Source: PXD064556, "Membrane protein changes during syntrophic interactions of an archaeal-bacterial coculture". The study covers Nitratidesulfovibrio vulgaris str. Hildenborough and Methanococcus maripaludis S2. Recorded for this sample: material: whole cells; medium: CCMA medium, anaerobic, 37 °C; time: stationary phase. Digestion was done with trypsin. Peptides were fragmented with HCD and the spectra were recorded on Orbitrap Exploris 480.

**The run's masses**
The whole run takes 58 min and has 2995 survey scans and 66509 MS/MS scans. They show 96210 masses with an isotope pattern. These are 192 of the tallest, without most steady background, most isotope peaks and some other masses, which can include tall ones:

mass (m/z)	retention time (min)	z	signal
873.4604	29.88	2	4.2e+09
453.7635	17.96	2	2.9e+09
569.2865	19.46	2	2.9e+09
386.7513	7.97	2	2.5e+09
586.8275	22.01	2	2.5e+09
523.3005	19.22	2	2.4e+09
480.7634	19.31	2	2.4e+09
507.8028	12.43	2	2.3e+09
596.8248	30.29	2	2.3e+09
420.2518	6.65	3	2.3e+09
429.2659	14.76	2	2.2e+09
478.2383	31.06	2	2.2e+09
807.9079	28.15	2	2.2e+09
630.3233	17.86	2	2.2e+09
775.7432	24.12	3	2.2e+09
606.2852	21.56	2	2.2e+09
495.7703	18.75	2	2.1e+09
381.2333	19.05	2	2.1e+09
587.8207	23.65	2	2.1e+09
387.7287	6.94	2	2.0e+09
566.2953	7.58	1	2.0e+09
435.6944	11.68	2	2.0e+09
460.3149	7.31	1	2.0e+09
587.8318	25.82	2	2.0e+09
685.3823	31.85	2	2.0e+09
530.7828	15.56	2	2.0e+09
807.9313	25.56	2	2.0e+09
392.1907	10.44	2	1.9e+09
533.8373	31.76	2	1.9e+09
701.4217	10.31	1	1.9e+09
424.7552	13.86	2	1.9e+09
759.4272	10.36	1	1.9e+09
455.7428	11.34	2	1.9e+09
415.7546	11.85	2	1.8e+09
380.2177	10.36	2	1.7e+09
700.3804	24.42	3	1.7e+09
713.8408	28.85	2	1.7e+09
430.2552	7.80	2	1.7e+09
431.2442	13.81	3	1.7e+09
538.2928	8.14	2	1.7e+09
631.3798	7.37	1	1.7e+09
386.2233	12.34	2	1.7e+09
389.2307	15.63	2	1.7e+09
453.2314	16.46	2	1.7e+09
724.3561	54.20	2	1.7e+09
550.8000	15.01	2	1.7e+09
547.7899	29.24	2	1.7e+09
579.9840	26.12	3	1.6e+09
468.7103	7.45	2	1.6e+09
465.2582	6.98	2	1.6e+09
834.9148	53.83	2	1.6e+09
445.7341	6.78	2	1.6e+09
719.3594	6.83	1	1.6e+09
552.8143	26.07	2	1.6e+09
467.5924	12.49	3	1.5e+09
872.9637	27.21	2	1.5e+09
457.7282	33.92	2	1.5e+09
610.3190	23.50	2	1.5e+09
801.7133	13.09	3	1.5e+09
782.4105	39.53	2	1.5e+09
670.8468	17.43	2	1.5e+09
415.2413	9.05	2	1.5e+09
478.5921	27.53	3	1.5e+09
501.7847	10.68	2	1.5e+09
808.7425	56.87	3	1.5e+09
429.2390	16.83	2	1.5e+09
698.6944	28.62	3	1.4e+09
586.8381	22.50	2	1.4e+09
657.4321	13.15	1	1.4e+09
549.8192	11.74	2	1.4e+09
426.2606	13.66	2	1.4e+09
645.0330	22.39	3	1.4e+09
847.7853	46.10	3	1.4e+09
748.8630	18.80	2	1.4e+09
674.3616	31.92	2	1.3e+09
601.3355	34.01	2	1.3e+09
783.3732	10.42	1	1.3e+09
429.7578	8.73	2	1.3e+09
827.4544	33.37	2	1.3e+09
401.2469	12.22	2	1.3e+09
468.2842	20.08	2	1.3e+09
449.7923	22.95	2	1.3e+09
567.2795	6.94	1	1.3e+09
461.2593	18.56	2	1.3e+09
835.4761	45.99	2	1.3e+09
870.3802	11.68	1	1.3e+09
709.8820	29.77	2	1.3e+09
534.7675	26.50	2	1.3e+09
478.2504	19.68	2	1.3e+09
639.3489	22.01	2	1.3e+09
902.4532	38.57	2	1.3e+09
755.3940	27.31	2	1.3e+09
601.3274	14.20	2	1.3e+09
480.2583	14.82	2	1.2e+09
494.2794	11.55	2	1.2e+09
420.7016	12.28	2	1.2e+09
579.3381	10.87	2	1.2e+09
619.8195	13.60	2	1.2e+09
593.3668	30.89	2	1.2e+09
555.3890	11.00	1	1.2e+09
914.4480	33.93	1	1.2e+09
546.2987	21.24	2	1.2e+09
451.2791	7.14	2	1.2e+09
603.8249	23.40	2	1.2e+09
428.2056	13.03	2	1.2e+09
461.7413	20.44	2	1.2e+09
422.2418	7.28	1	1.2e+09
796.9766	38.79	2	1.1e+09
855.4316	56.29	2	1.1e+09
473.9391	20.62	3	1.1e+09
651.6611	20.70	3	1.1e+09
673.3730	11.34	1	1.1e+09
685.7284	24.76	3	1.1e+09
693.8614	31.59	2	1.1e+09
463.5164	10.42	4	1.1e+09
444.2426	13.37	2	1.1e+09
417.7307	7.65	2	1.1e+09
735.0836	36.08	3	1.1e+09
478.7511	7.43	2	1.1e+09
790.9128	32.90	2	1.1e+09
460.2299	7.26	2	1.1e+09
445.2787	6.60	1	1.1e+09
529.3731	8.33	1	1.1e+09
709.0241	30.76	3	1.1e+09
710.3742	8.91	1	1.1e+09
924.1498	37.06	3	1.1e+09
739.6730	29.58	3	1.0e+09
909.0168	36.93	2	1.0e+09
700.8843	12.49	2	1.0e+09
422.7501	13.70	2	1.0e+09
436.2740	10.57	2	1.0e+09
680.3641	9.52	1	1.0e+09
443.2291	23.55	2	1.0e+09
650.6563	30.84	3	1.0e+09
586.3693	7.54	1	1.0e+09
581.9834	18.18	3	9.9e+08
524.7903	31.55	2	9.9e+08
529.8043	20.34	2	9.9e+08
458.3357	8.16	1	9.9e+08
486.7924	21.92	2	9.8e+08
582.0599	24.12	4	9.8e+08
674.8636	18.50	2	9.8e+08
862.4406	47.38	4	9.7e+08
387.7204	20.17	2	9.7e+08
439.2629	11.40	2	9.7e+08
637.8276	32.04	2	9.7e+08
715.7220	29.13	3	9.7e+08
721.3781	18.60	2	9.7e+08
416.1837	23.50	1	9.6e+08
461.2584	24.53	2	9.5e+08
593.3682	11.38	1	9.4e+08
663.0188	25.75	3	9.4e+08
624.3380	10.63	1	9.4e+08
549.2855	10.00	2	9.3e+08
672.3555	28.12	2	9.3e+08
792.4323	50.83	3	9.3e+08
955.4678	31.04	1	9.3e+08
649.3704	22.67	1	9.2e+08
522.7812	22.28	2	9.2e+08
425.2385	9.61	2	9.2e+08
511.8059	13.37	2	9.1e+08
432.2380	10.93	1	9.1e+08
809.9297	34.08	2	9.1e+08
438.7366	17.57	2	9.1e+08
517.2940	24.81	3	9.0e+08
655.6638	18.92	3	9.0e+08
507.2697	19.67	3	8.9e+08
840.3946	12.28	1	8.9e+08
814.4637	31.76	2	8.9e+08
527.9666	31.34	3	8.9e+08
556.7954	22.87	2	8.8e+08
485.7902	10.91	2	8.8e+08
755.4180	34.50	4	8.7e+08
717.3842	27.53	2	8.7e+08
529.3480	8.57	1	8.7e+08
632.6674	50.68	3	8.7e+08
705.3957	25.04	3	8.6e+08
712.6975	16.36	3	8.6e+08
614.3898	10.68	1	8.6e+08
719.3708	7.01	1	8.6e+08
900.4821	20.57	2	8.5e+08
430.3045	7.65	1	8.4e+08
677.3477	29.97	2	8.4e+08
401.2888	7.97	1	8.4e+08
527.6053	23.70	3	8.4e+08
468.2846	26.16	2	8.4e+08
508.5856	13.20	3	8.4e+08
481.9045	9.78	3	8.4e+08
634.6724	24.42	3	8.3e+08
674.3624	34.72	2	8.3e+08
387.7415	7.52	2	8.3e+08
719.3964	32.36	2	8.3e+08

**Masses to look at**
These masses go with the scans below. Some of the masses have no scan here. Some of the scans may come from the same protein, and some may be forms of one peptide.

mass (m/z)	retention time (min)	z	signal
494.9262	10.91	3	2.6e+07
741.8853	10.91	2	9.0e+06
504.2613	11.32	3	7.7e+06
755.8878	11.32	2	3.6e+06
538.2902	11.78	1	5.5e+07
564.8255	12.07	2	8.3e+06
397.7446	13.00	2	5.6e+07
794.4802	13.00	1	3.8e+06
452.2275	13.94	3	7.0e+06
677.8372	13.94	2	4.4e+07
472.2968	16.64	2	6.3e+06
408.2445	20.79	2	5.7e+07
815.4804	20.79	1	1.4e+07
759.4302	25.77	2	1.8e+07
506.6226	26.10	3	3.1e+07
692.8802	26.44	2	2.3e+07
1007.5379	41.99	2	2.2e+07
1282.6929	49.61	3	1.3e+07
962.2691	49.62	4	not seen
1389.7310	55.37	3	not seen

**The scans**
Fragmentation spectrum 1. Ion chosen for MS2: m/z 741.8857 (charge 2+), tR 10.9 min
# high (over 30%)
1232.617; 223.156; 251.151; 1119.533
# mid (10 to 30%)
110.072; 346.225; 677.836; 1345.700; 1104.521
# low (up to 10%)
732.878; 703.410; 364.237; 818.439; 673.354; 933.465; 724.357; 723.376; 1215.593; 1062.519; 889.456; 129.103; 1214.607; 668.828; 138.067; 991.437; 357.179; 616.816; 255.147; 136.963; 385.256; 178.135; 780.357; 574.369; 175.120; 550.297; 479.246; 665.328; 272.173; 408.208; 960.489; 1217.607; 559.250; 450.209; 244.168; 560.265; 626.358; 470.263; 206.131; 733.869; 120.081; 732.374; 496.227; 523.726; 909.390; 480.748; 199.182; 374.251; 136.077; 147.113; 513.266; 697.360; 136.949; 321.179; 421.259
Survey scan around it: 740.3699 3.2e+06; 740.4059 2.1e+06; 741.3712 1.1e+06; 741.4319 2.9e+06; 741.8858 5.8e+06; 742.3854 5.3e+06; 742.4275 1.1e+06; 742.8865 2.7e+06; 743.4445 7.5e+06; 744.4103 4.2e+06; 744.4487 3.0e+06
Candidates, best first:
1. HILGEDDETVARK (prob. 99%)
Protein: Triosephosphate isomerase (tpiA, Q72BF9, Nitratidesulfovibrio vulgaris)
Fragment annotation: 110.072 is immonium H, 129.103 is y1-H2O, 147.113 is y1, 223.156 is a2, 251.151 is b2, 346.225 is b3-H2O, 364.237 is b3, 374.251 is y3, 421.259 is b4, 550.297 is b5, 560.265 is y10^2, 574.369 is y5, 616.816 is y11^2, 665.328 is b6, 668.828 is b12^2, 673.354 is y12^2, 703.410 is y6, 732.878 is precursor-H2O^2, 780.357 is b7, 818.439 is y7, 909.390 is b8, 933.465 is y8, 1062.519 is y9, 1119.533 is y10, 1214.607 is y11-H2O, 1215.593 is y11-NH3, 1232.617 is y11, 1345.700 is y12

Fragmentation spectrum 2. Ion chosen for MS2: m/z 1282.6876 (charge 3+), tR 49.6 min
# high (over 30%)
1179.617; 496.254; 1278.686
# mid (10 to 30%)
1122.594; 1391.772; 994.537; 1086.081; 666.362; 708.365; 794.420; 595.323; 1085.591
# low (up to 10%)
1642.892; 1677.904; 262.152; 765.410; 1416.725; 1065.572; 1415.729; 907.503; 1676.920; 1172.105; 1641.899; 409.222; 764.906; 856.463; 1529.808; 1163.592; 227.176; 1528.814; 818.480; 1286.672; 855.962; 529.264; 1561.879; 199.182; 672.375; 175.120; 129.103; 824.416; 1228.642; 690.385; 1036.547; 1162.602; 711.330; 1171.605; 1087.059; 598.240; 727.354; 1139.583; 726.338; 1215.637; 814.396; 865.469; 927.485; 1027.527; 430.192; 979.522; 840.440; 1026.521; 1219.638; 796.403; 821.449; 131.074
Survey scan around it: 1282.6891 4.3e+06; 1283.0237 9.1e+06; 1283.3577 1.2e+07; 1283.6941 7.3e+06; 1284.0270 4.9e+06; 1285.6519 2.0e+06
Candidates, best first:
1. ILYGGSVKPDNAAELLSLDNVDGLLVGGASLQAVSFSR (prob. 99%)
Protein: Triosephosphate isomerase (tpiA, Q72BF9, Nitratidesulfovibrio vulgaris)
Fragment annotation: 175.120 is y1, 199.182 is a2, 227.176 is b2, 262.152 is y2, 409.222 is y3, 430.192 is int. SLDN, 496.254 is y4, 595.323 is y5, 666.362 is y6, 672.375 is b7-H2O, 690.385 is b7, 708.365 is b14^2, 764.906 is b15^2, 765.410 is b15^2 isotope, 794.420 is y7, 818.480 is b8, 821.449 is b16^2, 855.962 is b17-H2O^2, 856.463 is b17-H2O^2 isotope, 907.503 is y8, 994.537 is y9, 1027.527 is b20-NH3^2, 1065.572 is y10, 1122.594 is y11, 1171.605 is b23^2, 1172.105 is b23^2 isotope, 1179.617 is y12, 1215.637 is b12, 1219.638 is b24-NH3^2, 1278.686 is y13, 1286.672 is b13, 1391.772 is y14, 1415.729 is b14, 1416.725 is b14 isotope, 1528.814 is b15, 1529.808 is b15 isotope, 1561.879 is y16, 1641.899 is b16, 1642.892 is b16 isotope, 1676.920 is y17

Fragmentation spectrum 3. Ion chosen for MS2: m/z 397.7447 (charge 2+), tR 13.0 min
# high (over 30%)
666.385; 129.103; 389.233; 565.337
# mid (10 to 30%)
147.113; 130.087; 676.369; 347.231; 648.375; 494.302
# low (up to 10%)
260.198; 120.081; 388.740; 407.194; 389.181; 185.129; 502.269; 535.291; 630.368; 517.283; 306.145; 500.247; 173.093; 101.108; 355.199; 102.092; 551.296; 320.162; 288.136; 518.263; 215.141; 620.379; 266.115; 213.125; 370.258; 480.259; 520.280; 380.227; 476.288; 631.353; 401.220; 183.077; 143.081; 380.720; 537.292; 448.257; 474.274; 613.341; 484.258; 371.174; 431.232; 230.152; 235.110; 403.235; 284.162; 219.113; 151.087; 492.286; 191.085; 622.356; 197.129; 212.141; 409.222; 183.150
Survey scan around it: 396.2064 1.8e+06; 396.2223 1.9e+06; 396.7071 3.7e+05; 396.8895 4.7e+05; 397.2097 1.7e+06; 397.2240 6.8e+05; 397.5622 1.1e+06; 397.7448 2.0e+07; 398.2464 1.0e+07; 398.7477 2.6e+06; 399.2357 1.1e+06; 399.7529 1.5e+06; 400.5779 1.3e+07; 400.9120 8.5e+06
Candidates, best first:
1. KTAFSLK (prob. 99%)
Protein: Triosephosphate isomerase (tpiA, Q72BF9, Nitratidesulfovibrio vulgaris)
Fragment annotation: 101.108 is a1, 120.081 is immonium F, 129.103 is y1-H2O, 130.087 is y1-NH3, 147.113 is y1, 173.093 is int. TA, 212.141 is b2-H2O, 213.125 is b2-NH3, 219.113 is int. AF, 230.152 is b2, 235.110 is int. FS, 260.198 is y2, 284.162 is b3-NH3, 288.136 is int. AFS-H2O, 306.145 is int. AFS, 320.162 is int. TAF, 347.231 is y3, 388.740 is precursor-H2O^2, 389.233 is precursor-NH3^2, 407.194 is int. TAFS, 431.232 is b4-NH3, 448.257 is b4, 476.288 is y4-H2O, 494.302 is y4, 517.283 is b5-H2O, 518.263 is b5-NH3, 535.291 is b5, 565.337 is y5, 620.379 is a6, 630.368 is b6-H2O, 631.353 is b6-NH3, 648.375 is b6, 666.385 is y6

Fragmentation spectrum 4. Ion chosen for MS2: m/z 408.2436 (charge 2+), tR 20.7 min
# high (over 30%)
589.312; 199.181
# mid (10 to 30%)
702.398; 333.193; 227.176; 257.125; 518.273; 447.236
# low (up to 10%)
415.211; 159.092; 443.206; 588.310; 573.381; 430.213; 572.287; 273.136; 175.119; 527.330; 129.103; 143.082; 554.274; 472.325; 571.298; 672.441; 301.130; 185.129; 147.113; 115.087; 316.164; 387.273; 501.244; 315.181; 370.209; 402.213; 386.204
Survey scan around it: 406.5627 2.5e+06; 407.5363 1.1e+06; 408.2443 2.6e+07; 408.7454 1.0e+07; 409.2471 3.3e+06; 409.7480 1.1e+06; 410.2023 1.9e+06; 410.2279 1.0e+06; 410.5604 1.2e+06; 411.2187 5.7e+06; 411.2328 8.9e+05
Candidates, best first:
1. LIAANWK (prob. 99%)
Protein: Triosephosphate isomerase (tpiA, Q72BF9, Nitratidesulfovibrio vulgaris)
Fragment annotation: 115.087 is int. AA-CO, 129.103 is y1-H2O, 143.082 is int. AA, 147.113 is y1, 159.092 is immonium W, 185.129 is int. IA, 199.181 is a2, 227.176 is b2, 257.125 is int. AAN, 273.136 is int. NW-CO, 301.130 is int. NW, 315.181 is y2-H2O, 316.164 is y2-NH3, 333.193 is y2, 370.209 is int. IAAN, 430.213 is y3-NH3, 443.206 is int. AANW, 447.236 is y3, 501.244 is y4-NH3, 518.273 is y4, 572.287 is y5-NH3, 589.312 is y5, 702.398 is y6

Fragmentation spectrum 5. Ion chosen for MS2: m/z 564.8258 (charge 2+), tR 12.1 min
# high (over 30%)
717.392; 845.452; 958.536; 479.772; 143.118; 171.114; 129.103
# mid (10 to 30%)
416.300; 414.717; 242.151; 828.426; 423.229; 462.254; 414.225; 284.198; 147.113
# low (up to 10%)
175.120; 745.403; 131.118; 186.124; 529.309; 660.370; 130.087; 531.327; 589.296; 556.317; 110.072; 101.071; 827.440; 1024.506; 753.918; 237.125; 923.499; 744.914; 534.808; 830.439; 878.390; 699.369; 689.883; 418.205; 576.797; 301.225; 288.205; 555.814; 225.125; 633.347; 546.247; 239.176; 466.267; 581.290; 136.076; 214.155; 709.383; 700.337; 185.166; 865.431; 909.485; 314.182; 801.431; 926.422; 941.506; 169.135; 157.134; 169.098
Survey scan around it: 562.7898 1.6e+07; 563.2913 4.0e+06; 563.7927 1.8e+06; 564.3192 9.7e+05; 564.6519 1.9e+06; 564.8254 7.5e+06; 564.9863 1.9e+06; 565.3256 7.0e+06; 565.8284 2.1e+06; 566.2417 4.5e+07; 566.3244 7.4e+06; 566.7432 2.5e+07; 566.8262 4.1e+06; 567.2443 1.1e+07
Candidates, best first:
1. AVLQGEDLRK (prob. 99%)
Protein: ABC transporter, ATP-binding protein (DVU_1627, Q72BK8, Nitratidesulfovibrio vulgaris)
Fragment annotation: 101.071 is immonium Q, 129.103 is y1-H2O, 130.087 is y1-NH3, 143.118 is a2, 147.113 is y1, 171.114 is b2, 214.155 is int. LQ-CO, 242.151 is int. LQ, 284.198 is b3, 414.225 is y7-H2O^2, 414.717 is y7-NH3^2, 416.300 is y3, 423.229 is y7^2, 479.772 is y8^2, 529.309 is y9^2, 531.327 is y4, 555.814 is precursor-H2O^2, 556.317 is precursor-NH3^2, 581.290 is b6-NH3, 660.370 is y5, 717.392 is y6, 827.440 is y7-H2O, 828.426 is y7-NH3, 845.452 is y7, 941.506 is y8-NH3, 958.536 is y8

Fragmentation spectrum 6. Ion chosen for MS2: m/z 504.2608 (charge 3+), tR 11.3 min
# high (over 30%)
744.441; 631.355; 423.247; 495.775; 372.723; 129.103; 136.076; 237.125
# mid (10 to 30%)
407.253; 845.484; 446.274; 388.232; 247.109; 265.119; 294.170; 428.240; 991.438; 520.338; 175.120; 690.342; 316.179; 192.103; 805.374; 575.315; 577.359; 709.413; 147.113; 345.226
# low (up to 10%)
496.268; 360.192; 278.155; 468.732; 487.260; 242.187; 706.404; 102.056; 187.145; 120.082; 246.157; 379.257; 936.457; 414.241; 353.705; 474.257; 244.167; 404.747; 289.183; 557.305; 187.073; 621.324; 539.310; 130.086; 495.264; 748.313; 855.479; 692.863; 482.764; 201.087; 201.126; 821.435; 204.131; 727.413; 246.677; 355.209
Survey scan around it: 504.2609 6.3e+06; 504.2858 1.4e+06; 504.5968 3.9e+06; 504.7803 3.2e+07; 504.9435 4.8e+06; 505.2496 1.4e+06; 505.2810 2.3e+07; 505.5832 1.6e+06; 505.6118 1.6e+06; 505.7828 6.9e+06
Candidates, best first:
1. RHILGEDDETVAR (prob. 99%)
Protein: Triosephosphate isomerase (tpiA, Q72BF9, Nitratidesulfovibrio vulgaris)
Fragment annotation: 102.056 is immonium E, 175.120 is y1, 204.131 is b3^2, 246.157 is y2, 289.183 is b5^2, 294.170 is b2, 345.226 is y3, 353.705 is b6^2, 379.257 is a3, 407.253 is b3, 446.274 is y4, 468.732 is b8^2, 520.338 is b4, 557.305 is y5-H2O, 575.315 is y5, 577.359 is b5, 690.342 is y6, 706.404 is b6, 805.374 is y7, 821.435 is b7, 936.457 is b8, 991.438 is y9
Looks chimeric with: YTLKDNVR, charge 2, m/z 504.78; its peaks: 265.119 is b2, 388.232 is y3, 621.324 is b5, 631.355 is y5, 744.441 is y6, 845.484 is y7

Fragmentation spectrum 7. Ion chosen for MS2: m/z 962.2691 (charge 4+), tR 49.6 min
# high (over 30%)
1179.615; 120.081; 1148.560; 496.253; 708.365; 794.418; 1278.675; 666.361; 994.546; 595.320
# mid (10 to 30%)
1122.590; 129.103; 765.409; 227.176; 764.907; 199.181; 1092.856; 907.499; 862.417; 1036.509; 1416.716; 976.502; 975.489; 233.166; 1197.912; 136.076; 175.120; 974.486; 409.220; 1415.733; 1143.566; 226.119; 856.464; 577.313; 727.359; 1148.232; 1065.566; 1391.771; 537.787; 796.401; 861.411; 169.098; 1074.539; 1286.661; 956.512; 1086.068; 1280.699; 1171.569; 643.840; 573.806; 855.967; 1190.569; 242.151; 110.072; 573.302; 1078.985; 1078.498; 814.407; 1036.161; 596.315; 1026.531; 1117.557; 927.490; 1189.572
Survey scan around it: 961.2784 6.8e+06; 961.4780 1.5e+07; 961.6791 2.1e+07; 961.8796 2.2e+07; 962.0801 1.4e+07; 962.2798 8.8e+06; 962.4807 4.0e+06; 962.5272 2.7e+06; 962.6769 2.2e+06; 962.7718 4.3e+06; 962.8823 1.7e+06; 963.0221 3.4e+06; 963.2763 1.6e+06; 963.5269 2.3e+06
The same neutral mass as scan 2, in a different charge state and at about the same time. Shared peaks include scan 2's y7, y8, y9, y10, y11, y12, y13 and y14.
Candidates, best first:
1. ILYGGSVKPDNAAELLSLDNVDGLLVGGASLQAVSFSR (prob. 90%)
Protein: Triosephosphate isomerase (tpiA, Q72BF9, Nitratidesulfovibrio vulgaris)
Fragment annotation: 120.081 is immonium F, 136.076 is immonium Y, 175.120 is y1, 199.181 is a2, 227.176 is b2, 242.151 is int. LQ, 409.220 is y3, 496.253 is y4, 573.302 is b6-H2O, 577.313 is y5-H2O, 595.320 is y5, 643.840 is b13^2, 666.361 is y6, 708.365 is b14^2, 764.907 is b15^2, 765.409 is b15^2 isotope, 794.418 is y7, 855.967 is b17-H2O^2, 856.464 is b17-NH3^2, 907.499 is y8, 994.546 is y9, 1065.566 is y10, 1122.590 is y11, 1179.615 is y12, 1278.675 is y13, 1280.699 is y25^2, 1286.661 is b13, 1391.771 is y14, 1415.733 is b14

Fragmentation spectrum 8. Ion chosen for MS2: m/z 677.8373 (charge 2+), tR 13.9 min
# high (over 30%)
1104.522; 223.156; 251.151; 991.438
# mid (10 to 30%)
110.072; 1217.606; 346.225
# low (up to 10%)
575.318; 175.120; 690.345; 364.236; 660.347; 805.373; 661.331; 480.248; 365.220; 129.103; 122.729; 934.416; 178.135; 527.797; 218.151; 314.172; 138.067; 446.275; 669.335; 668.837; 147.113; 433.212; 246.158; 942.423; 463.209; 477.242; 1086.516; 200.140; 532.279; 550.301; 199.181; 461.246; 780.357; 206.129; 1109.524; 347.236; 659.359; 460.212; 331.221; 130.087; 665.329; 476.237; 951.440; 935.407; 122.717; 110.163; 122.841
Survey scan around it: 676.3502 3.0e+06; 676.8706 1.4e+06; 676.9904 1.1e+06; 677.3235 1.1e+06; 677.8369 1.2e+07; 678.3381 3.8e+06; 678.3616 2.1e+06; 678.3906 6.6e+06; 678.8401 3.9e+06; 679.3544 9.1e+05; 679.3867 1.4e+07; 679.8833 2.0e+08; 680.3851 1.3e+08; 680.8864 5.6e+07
Compared with scan 1, the neutral mass is about 128.10 Da lighter. The peaks in common include that scan's b2, b3, b5, b6 and b7. Moved by the same mass: that scan's y3 to 246.158 (y2 here), y5 to 446.275 (y4 here), y6 to 575.318 (y5 here), y7 to 690.345 (y6 here), y8 to 805.373 (y7 here).
Candidates, best first:
1. HILGEDDETVAR (prob. 99%)
Protein: Triosephosphate isomerase (tpiA, Q72BF9, Nitratidesulfovibrio vulgaris)
Fragment annotation: 110.072 is immonium H, 175.120 is y1, 223.156 is a2, 246.158 is y2, 251.151 is b2, 346.225 is b3-H2O, 364.236 is b3, 446.275 is y4, 550.301 is b5, 575.318 is y5, 665.329 is b6, 668.837 is precursor-H2O^2, 669.335 is precursor-H2O^2 isotope, 690.345 is y6, 780.357 is b7, 805.373 is y7, 934.416 is y8, 991.438 is y9, 1086.516 is y10-H2O, 1104.522 is y10, 1109.524 is b10, 1217.606 is y11

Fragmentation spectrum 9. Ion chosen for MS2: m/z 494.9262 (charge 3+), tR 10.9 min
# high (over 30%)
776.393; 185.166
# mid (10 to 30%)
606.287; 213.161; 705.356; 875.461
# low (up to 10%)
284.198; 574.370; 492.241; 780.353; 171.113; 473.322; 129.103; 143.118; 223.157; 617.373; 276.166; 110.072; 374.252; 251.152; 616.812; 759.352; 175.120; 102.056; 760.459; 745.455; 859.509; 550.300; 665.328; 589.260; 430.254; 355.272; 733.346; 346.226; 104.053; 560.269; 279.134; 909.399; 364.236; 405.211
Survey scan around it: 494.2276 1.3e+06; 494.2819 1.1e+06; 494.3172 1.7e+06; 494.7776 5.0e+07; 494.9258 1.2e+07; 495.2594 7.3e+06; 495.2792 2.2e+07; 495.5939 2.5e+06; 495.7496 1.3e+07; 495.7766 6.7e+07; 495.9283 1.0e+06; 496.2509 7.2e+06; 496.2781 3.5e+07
Same neutral mass as scan 1, at another charge and at about the same time. Shared peaks include that scan's b5, b6, b7, b8, y3, y5, y10^2 and y11^2.
Candidates, best first:
1. HILGEDDETVARK (prob. 90%)
Protein: Triosephosphate isomerase (tpiA, Q72BF9, Nitratidesulfovibrio vulgaris)
Fragment annotation: 102.056 is immonium E, 110.072 is immonium H, 129.103 is y1-H2O, 223.157 is a2, 251.152 is b2, 346.226 is b3-H2O, 364.236 is b3, 374.252 is y3, 473.322 is y4, 550.300 is b5, 560.269 is y10^2, 574.370 is y5, 616.812 is y11^2, 665.328 is b6, 780.353 is b7, 909.399 is b8
Looks chimeric with: IVAVNSETR, charge 2, m/z 494.78; its peaks: 175.120 is y1, 213.161 is b2, 276.166 is y2, 284.198 is b3, 405.211 is y3, 492.241 is y4, 606.287 is y5, 705.356 is y6, 776.393 is y7, 875.461 is y8

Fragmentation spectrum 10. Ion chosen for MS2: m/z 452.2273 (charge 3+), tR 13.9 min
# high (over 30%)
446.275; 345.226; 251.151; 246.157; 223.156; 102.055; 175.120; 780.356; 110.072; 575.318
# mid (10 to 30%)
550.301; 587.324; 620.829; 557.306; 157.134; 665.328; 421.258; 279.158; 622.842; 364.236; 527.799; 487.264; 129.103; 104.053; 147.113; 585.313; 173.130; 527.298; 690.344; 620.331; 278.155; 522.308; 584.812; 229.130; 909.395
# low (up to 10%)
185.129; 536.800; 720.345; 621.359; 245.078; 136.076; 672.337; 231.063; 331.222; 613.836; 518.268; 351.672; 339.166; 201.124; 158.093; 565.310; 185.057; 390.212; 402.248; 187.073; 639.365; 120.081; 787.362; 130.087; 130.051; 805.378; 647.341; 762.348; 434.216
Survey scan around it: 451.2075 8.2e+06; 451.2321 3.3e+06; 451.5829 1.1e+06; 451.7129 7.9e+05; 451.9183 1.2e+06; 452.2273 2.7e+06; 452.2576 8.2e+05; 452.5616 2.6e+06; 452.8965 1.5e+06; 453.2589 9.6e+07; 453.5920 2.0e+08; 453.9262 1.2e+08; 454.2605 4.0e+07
Same neutral mass as scan 8, in a different charge state and at about the same time. The peaks in common include that scan's b6, b7, y1, y2, y4, y5, y6 and y7.
Candidates, best first:
1. HILGEDDETVAR (prob. 99%)
Protein: Triosephosphate isomerase (tpiA, Q72BF9, Nitratidesulfovibrio vulgaris)
Fragment annotation: 102.055 is immonium E, 110.072 is immonium H, 158.093 is y1-NH3, 173.130 is int. TV-CO, 175.120 is y1, 187.073 is int. GE, 201.124 is int. TV, 223.156 is a2, 229.130 is y2-NH3, 231.063 is int. DD, 245.078 is int. ED, 246.157 is y2, 251.151 is b2, 279.158 is y5-H2O^2, 345.226 is y3, 364.236 is b3, 421.258 is b4, 446.275 is y4, 522.308 is a5, 550.301 is b5, 557.306 is y5-H2O, 575.318 is y5, 665.328 is b6, 672.337 is y6-H2O, 690.344 is y6, 762.348 is b7-H2O, 780.356 is b7, 787.362 is y7-H2O, 805.378 is y7, 909.395 is b8

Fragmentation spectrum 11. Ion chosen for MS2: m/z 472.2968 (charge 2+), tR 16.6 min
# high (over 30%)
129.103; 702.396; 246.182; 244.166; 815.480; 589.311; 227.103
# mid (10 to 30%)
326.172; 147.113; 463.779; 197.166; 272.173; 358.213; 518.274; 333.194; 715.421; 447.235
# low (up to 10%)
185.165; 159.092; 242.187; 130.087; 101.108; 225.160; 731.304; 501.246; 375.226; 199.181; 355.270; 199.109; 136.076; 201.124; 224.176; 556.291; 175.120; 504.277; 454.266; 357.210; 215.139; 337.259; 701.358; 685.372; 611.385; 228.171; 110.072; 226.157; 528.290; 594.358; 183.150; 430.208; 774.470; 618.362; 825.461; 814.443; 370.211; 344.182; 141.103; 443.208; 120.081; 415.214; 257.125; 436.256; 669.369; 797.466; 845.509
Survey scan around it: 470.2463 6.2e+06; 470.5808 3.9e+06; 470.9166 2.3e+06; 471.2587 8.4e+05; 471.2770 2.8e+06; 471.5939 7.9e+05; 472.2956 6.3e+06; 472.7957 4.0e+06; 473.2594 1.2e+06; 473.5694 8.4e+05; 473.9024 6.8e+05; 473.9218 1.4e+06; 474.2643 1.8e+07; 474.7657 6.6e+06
Relative to scan 4, the neutral mass is about 128.11 Da heavier. Recurring here: that scan's y1, y2, y3, y4, y5 and y6.
Candidates, best first:
1. KLIAANWK (prob. 90%)
Protein: Triosephosphate isomerase (tpiA, Q72BF9, Nitratidesulfovibrio vulgaris)
Fragment annotation: 101.108 is a1, 129.103 is y1-H2O, 130.087 is y1-NH3, 147.113 is y1, 159.092 is immonium W, 224.176 is b2-H2O, 225.160 is b2-NH3, 242.187 is b2, 257.125 is int. AAN, 333.194 is y2, 337.259 is b3-H2O, 355.270 is b3, 370.211 is int. IAAN, 430.208 is y3-NH3, 443.208 is int. AANW, 447.235 is y3, 463.779 is precursor-NH3^2, 501.246 is y4-NH3, 518.274 is y4, 589.311 is y5, 594.358 is b6-NH3, 611.385 is b6, 685.372 is y6-NH3, 702.396 is y6, 797.466 is b7, 815.480 is y7

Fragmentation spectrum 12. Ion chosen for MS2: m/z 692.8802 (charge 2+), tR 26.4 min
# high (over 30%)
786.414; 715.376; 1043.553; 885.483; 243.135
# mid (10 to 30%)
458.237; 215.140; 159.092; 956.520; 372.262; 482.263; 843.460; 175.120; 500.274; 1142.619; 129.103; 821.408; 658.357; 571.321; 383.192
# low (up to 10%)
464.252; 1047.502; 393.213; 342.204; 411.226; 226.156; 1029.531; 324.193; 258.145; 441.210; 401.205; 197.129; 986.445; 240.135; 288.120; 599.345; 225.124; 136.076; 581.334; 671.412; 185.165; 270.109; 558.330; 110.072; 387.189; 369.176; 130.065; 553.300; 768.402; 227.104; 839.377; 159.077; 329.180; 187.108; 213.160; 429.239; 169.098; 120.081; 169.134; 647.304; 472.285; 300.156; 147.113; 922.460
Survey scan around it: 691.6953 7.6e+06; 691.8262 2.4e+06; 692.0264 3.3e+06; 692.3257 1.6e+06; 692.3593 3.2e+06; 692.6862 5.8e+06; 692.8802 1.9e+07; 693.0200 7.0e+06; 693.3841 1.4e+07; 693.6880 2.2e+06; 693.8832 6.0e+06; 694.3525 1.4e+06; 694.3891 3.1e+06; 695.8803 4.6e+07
Candidates, best first:
1. ELVSAVAGSLPADR (prob. 99%)
Protein: Triosephosphate isomerase (tpiA, Q72BF9, Nitratidesulfovibrio vulgaris)
Fragment annotation: 159.077 is int. SA, 169.098 is int. PA, 175.120 is y1, 185.165 is int. LV-CO, 187.108 is int. VS, 213.160 is int. LV, 215.140 is a2, 225.124 is b2-H2O, 240.135 is int. VSA-H2O, 243.135 is b2, 258.145 is int. VSA, 324.193 is b3-H2O, 342.204 is b3, 411.226 is b4-H2O, 429.239 is b4, 441.210 is y4-NH3, 458.237 is y4, 482.263 is b5-H2O, 500.274 is b5, 571.321 is y5, 581.334 is b6-H2O, 599.345 is b6, 658.357 is y6, 715.376 is y7, 768.402 is y8-H2O, 786.414 is y8, 885.483 is y9, 956.520 is y10, 1043.553 is y11, 1142.619 is y12

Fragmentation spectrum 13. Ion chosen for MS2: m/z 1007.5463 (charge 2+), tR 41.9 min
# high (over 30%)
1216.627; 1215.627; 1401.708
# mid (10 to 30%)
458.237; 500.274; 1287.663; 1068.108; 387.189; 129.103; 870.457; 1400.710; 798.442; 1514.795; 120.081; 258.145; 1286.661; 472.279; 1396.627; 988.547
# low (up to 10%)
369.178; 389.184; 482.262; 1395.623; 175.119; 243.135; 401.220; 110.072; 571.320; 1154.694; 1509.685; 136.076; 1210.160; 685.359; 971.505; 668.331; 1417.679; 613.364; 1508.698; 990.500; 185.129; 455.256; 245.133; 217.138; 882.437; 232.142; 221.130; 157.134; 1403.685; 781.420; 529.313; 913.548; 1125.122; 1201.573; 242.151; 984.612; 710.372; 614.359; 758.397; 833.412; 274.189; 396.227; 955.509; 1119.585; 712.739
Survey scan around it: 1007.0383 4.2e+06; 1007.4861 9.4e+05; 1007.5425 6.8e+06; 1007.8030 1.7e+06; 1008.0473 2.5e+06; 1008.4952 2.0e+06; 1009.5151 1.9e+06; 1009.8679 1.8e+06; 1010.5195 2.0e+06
Candidates, best first: no peptide assigned
Part of the spectrum fits: SGLELINAPFTPAMLPEGR, charge 2, m/z 1007.04; its peaks: 175.119 is y1, 232.142 is y2, 258.145 is b3, 387.189 is b4, 458.237 is y4, 500.274 is b5, 571.320 is y5, 1215.627 is y11, 1286.661 is y12

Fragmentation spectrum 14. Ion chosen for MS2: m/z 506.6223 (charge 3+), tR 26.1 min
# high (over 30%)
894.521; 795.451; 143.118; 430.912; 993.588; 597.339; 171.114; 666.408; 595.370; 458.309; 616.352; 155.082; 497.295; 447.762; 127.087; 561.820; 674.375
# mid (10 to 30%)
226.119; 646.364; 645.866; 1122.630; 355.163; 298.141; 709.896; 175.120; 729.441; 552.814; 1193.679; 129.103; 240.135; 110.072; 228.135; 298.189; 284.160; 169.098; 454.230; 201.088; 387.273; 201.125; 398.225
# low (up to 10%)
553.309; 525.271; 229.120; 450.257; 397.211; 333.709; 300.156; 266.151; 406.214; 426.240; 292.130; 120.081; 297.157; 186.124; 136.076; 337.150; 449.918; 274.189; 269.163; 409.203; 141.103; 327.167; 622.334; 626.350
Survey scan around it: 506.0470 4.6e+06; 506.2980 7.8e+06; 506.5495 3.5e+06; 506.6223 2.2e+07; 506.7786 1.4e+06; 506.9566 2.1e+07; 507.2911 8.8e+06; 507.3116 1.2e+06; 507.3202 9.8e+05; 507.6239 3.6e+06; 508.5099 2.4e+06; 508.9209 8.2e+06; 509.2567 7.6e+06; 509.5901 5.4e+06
Candidates, best first:
1. VAGPAEVVEAHALVR (prob. 99%)
Protein: Triosephosphate isomerase (tpiA, Q72BF9, Nitratidesulfovibrio vulgaris)
Fragment annotation: 110.072 is immonium H, 127.087 is int. GP-CO, 141.103 is int. PA-CO, 143.118 is a2, 155.082 is int. GP, 169.098 is int. PA, 171.114 is b2, 175.120 is y1, 201.088 is int. AE, 201.125 is int. EV-CO, 226.119 is int. AGP, 228.135 is b3, 229.120 is int. EV, 274.189 is y2, 297.157 is int. AGPA, 298.141 is int. PAE, 298.189 is y5^2, 300.156 is int. AEV, 333.709 is y6^2, 355.163 is int. GPAE, 387.273 is y3, 397.211 is int. PAEV, 398.225 is y7^2, 430.912 is y12^3, 447.762 is y8^2, 449.918 is y13^3, 450.257 is y13^3 isotope, 458.309 is y4, 497.295 is y9^2, 525.271 is b6, 552.814 is y10-H2O^2, 553.309 is y10-NH3^2, 561.820 is y10^2, 595.370 is y5, 597.339 is y11^2, 645.866 is y12^2, 646.364 is y12^2 isotope, 666.408 is y6, 674.375 is y13^2, 709.896 is y14^2, 795.451 is y7, 894.521 is y8, 993.588 is y9, 1122.630 is y10, 1193.679 is y11

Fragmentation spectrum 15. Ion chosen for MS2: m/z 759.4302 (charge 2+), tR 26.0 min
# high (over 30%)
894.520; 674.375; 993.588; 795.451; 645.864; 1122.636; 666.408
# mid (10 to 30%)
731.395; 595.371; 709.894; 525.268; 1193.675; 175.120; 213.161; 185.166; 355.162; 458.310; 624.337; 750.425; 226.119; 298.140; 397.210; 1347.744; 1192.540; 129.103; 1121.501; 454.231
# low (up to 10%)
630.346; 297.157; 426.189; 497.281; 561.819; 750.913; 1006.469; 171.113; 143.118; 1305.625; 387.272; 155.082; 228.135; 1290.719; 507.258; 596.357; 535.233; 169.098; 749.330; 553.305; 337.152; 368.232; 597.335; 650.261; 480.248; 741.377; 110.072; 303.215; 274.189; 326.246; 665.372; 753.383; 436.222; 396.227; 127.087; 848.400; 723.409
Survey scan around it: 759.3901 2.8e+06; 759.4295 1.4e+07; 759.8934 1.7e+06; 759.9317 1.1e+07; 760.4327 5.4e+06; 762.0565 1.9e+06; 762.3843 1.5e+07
Same neutral mass as scan 14, at another charge and at about the same time. The peaks in common include that scan's y9, y10, y10^2, y11, y11^2, y12^2, y13^2 and y14^2.
Candidates, best first:
1. VAGPAEVVEAHALVR (prob. 99%)
Protein: Triosephosphate isomerase (tpiA, Q72BF9, Nitratidesulfovibrio vulgaris)
Fragment annotation: 110.072 is immonium H, 127.087 is int. GP-CO, 143.118 is a2, 155.082 is int. GP, 169.098 is int. PA, 171.113 is b2, 175.120 is y1, 185.166 is int. LV-CO, 213.161 is int. LV, 226.119 is int. AGP, 228.135 is b3, 274.189 is y2, 297.157 is int. AGPA, 298.140 is int. PAE, 355.162 is int. GPAE, 368.232 is a5, 387.272 is y3, 396.227 is b5, 397.210 is int. PAEV, 458.310 is y4, 507.258 is b6-H2O, 525.268 is b6, 553.305 is y10-NH3^2, 561.819 is y10^2, 595.371 is y5, 597.335 is y11^2, 624.337 is b7, 645.864 is y12^2, 665.372 is y13-H2O^2, 666.408 is y6, 674.375 is y13^2, 709.894 is y14^2, 723.409 is b8, 750.425 is precursor-H2O^2, 750.913 is precursor-NH3^2, 795.451 is y7, 894.520 is y8, 993.588 is y9, 1122.636 is y10, 1193.675 is y11, 1290.719 is y12, 1347.744 is y13

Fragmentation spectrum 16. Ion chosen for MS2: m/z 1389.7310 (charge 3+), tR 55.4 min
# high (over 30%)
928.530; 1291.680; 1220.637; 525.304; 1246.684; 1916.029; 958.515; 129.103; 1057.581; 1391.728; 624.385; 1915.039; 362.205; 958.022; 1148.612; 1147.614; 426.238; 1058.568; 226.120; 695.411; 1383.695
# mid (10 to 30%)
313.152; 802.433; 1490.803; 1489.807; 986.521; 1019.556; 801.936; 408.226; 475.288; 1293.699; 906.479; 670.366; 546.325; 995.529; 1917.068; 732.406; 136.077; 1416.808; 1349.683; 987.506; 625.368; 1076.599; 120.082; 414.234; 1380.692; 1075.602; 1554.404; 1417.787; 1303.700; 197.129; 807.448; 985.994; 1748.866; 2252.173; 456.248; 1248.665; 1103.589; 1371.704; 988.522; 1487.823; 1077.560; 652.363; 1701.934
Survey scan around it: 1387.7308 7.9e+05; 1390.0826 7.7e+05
Candidates, best first:
1. LEDVLAHQLQVGLADVDATYVPQSLVVAYEPVWAIGTGK picked at isotope +2 (prob. 60%)
2. LEDVLAHQLQVGLADVDATYVPQ[Deamidated]SLVVAYEPVWAIGTGK picked at isotope +1 (prob. 25%)
Either deamidation, or the instrument picked a heavier isotope.
Protein: Triosephosphate isomerase (tpiA, Q72BF9, Nitratidesulfovibrio vulgaris)
Fragment annotation, assuming the first: 129.103 is y1-H2O, 136.077 is immonium Y, 197.129 is int. VP, 226.120 is int. PQ, 313.152 is int. PQS, 362.205 is y4, 426.238 is int. PQSL, 456.248 is y9-NH3^2, 475.288 is y5, 525.304 is int. PQSLV, 546.325 is y6, 652.363 is b12^2, 732.406 is y7, 801.936 is b15^2, 802.433 is b15^2 isotope, 906.479 is b8, 928.530 is y9, 958.022 is y18^2, 958.515 is y18^2 isotope, 986.521 is b19-NH3^2, 1019.556 is b9, 1057.581 is y10, 1147.614 is b10, 1148.612 is b10 isotope, 1220.637 is y11, 1246.684 is b11, 1291.680 is y12, 1303.700 is b12, 1416.808 is b13, 1487.823 is b14, 1489.807 is y14, 1490.803 is y14 isotope, 1701.934 is b16, 1915.039 is y18, 1916.029 is y18 isotope

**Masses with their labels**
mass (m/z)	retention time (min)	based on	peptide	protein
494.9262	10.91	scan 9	HILGEDDETVARK	tpiA
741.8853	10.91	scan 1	HILGEDDETVARK	tpiA
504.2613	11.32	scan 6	RHILGEDDETVAR	tpiA
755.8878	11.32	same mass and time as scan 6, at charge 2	RHILGEDDETVAR	tpiA
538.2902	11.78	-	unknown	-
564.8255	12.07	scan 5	AVLQGEDLRK	ABC transporter, ATP-binding protein (Q72BK8)
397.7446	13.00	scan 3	KTAFSLK	tpiA
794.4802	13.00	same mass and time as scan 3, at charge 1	KTAFSLK	tpiA
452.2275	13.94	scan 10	HILGEDDETVAR	tpiA
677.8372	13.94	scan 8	HILGEDDETVAR	tpiA
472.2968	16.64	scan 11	KLIAANWK	tpiA
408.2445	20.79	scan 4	LIAANWK	tpiA
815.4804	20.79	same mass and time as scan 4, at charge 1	LIAANWK	tpiA
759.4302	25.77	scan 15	VAGPAEVVEAHALVR	tpiA
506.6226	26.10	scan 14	VAGPAEVVEAHALVR	tpiA
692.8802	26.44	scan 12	ELVSAVAGSLPADR	tpiA
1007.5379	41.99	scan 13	unknown	-
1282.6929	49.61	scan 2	ILYGGSVKPDNAAELLSLDNVDGLLVGGASLQAVSFSR	tpiA
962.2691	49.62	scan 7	ILYGGSVKPDNAAELLSLDNVDGLLVGGASLQAVSFSR	tpiA
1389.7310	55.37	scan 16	LEDVLAHQLQVGLADVDATYVPQSLVVAYEPVWAIGTGK picked at isotope +2 (uncertain)	tpiA

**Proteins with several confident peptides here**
- Scans 1, 2, 3, 4, 6, 7, 8, 9, 10, 11, 12, 14, 15 and 16: 10 peptides of Triosephosphate isomerase (tpiA, Q72BF9, Nitratidesulfovibrio vulgaris). These scans cover residues 3-10, 24-37, 101-120, 141-194 and 210-247 of its 251 residues.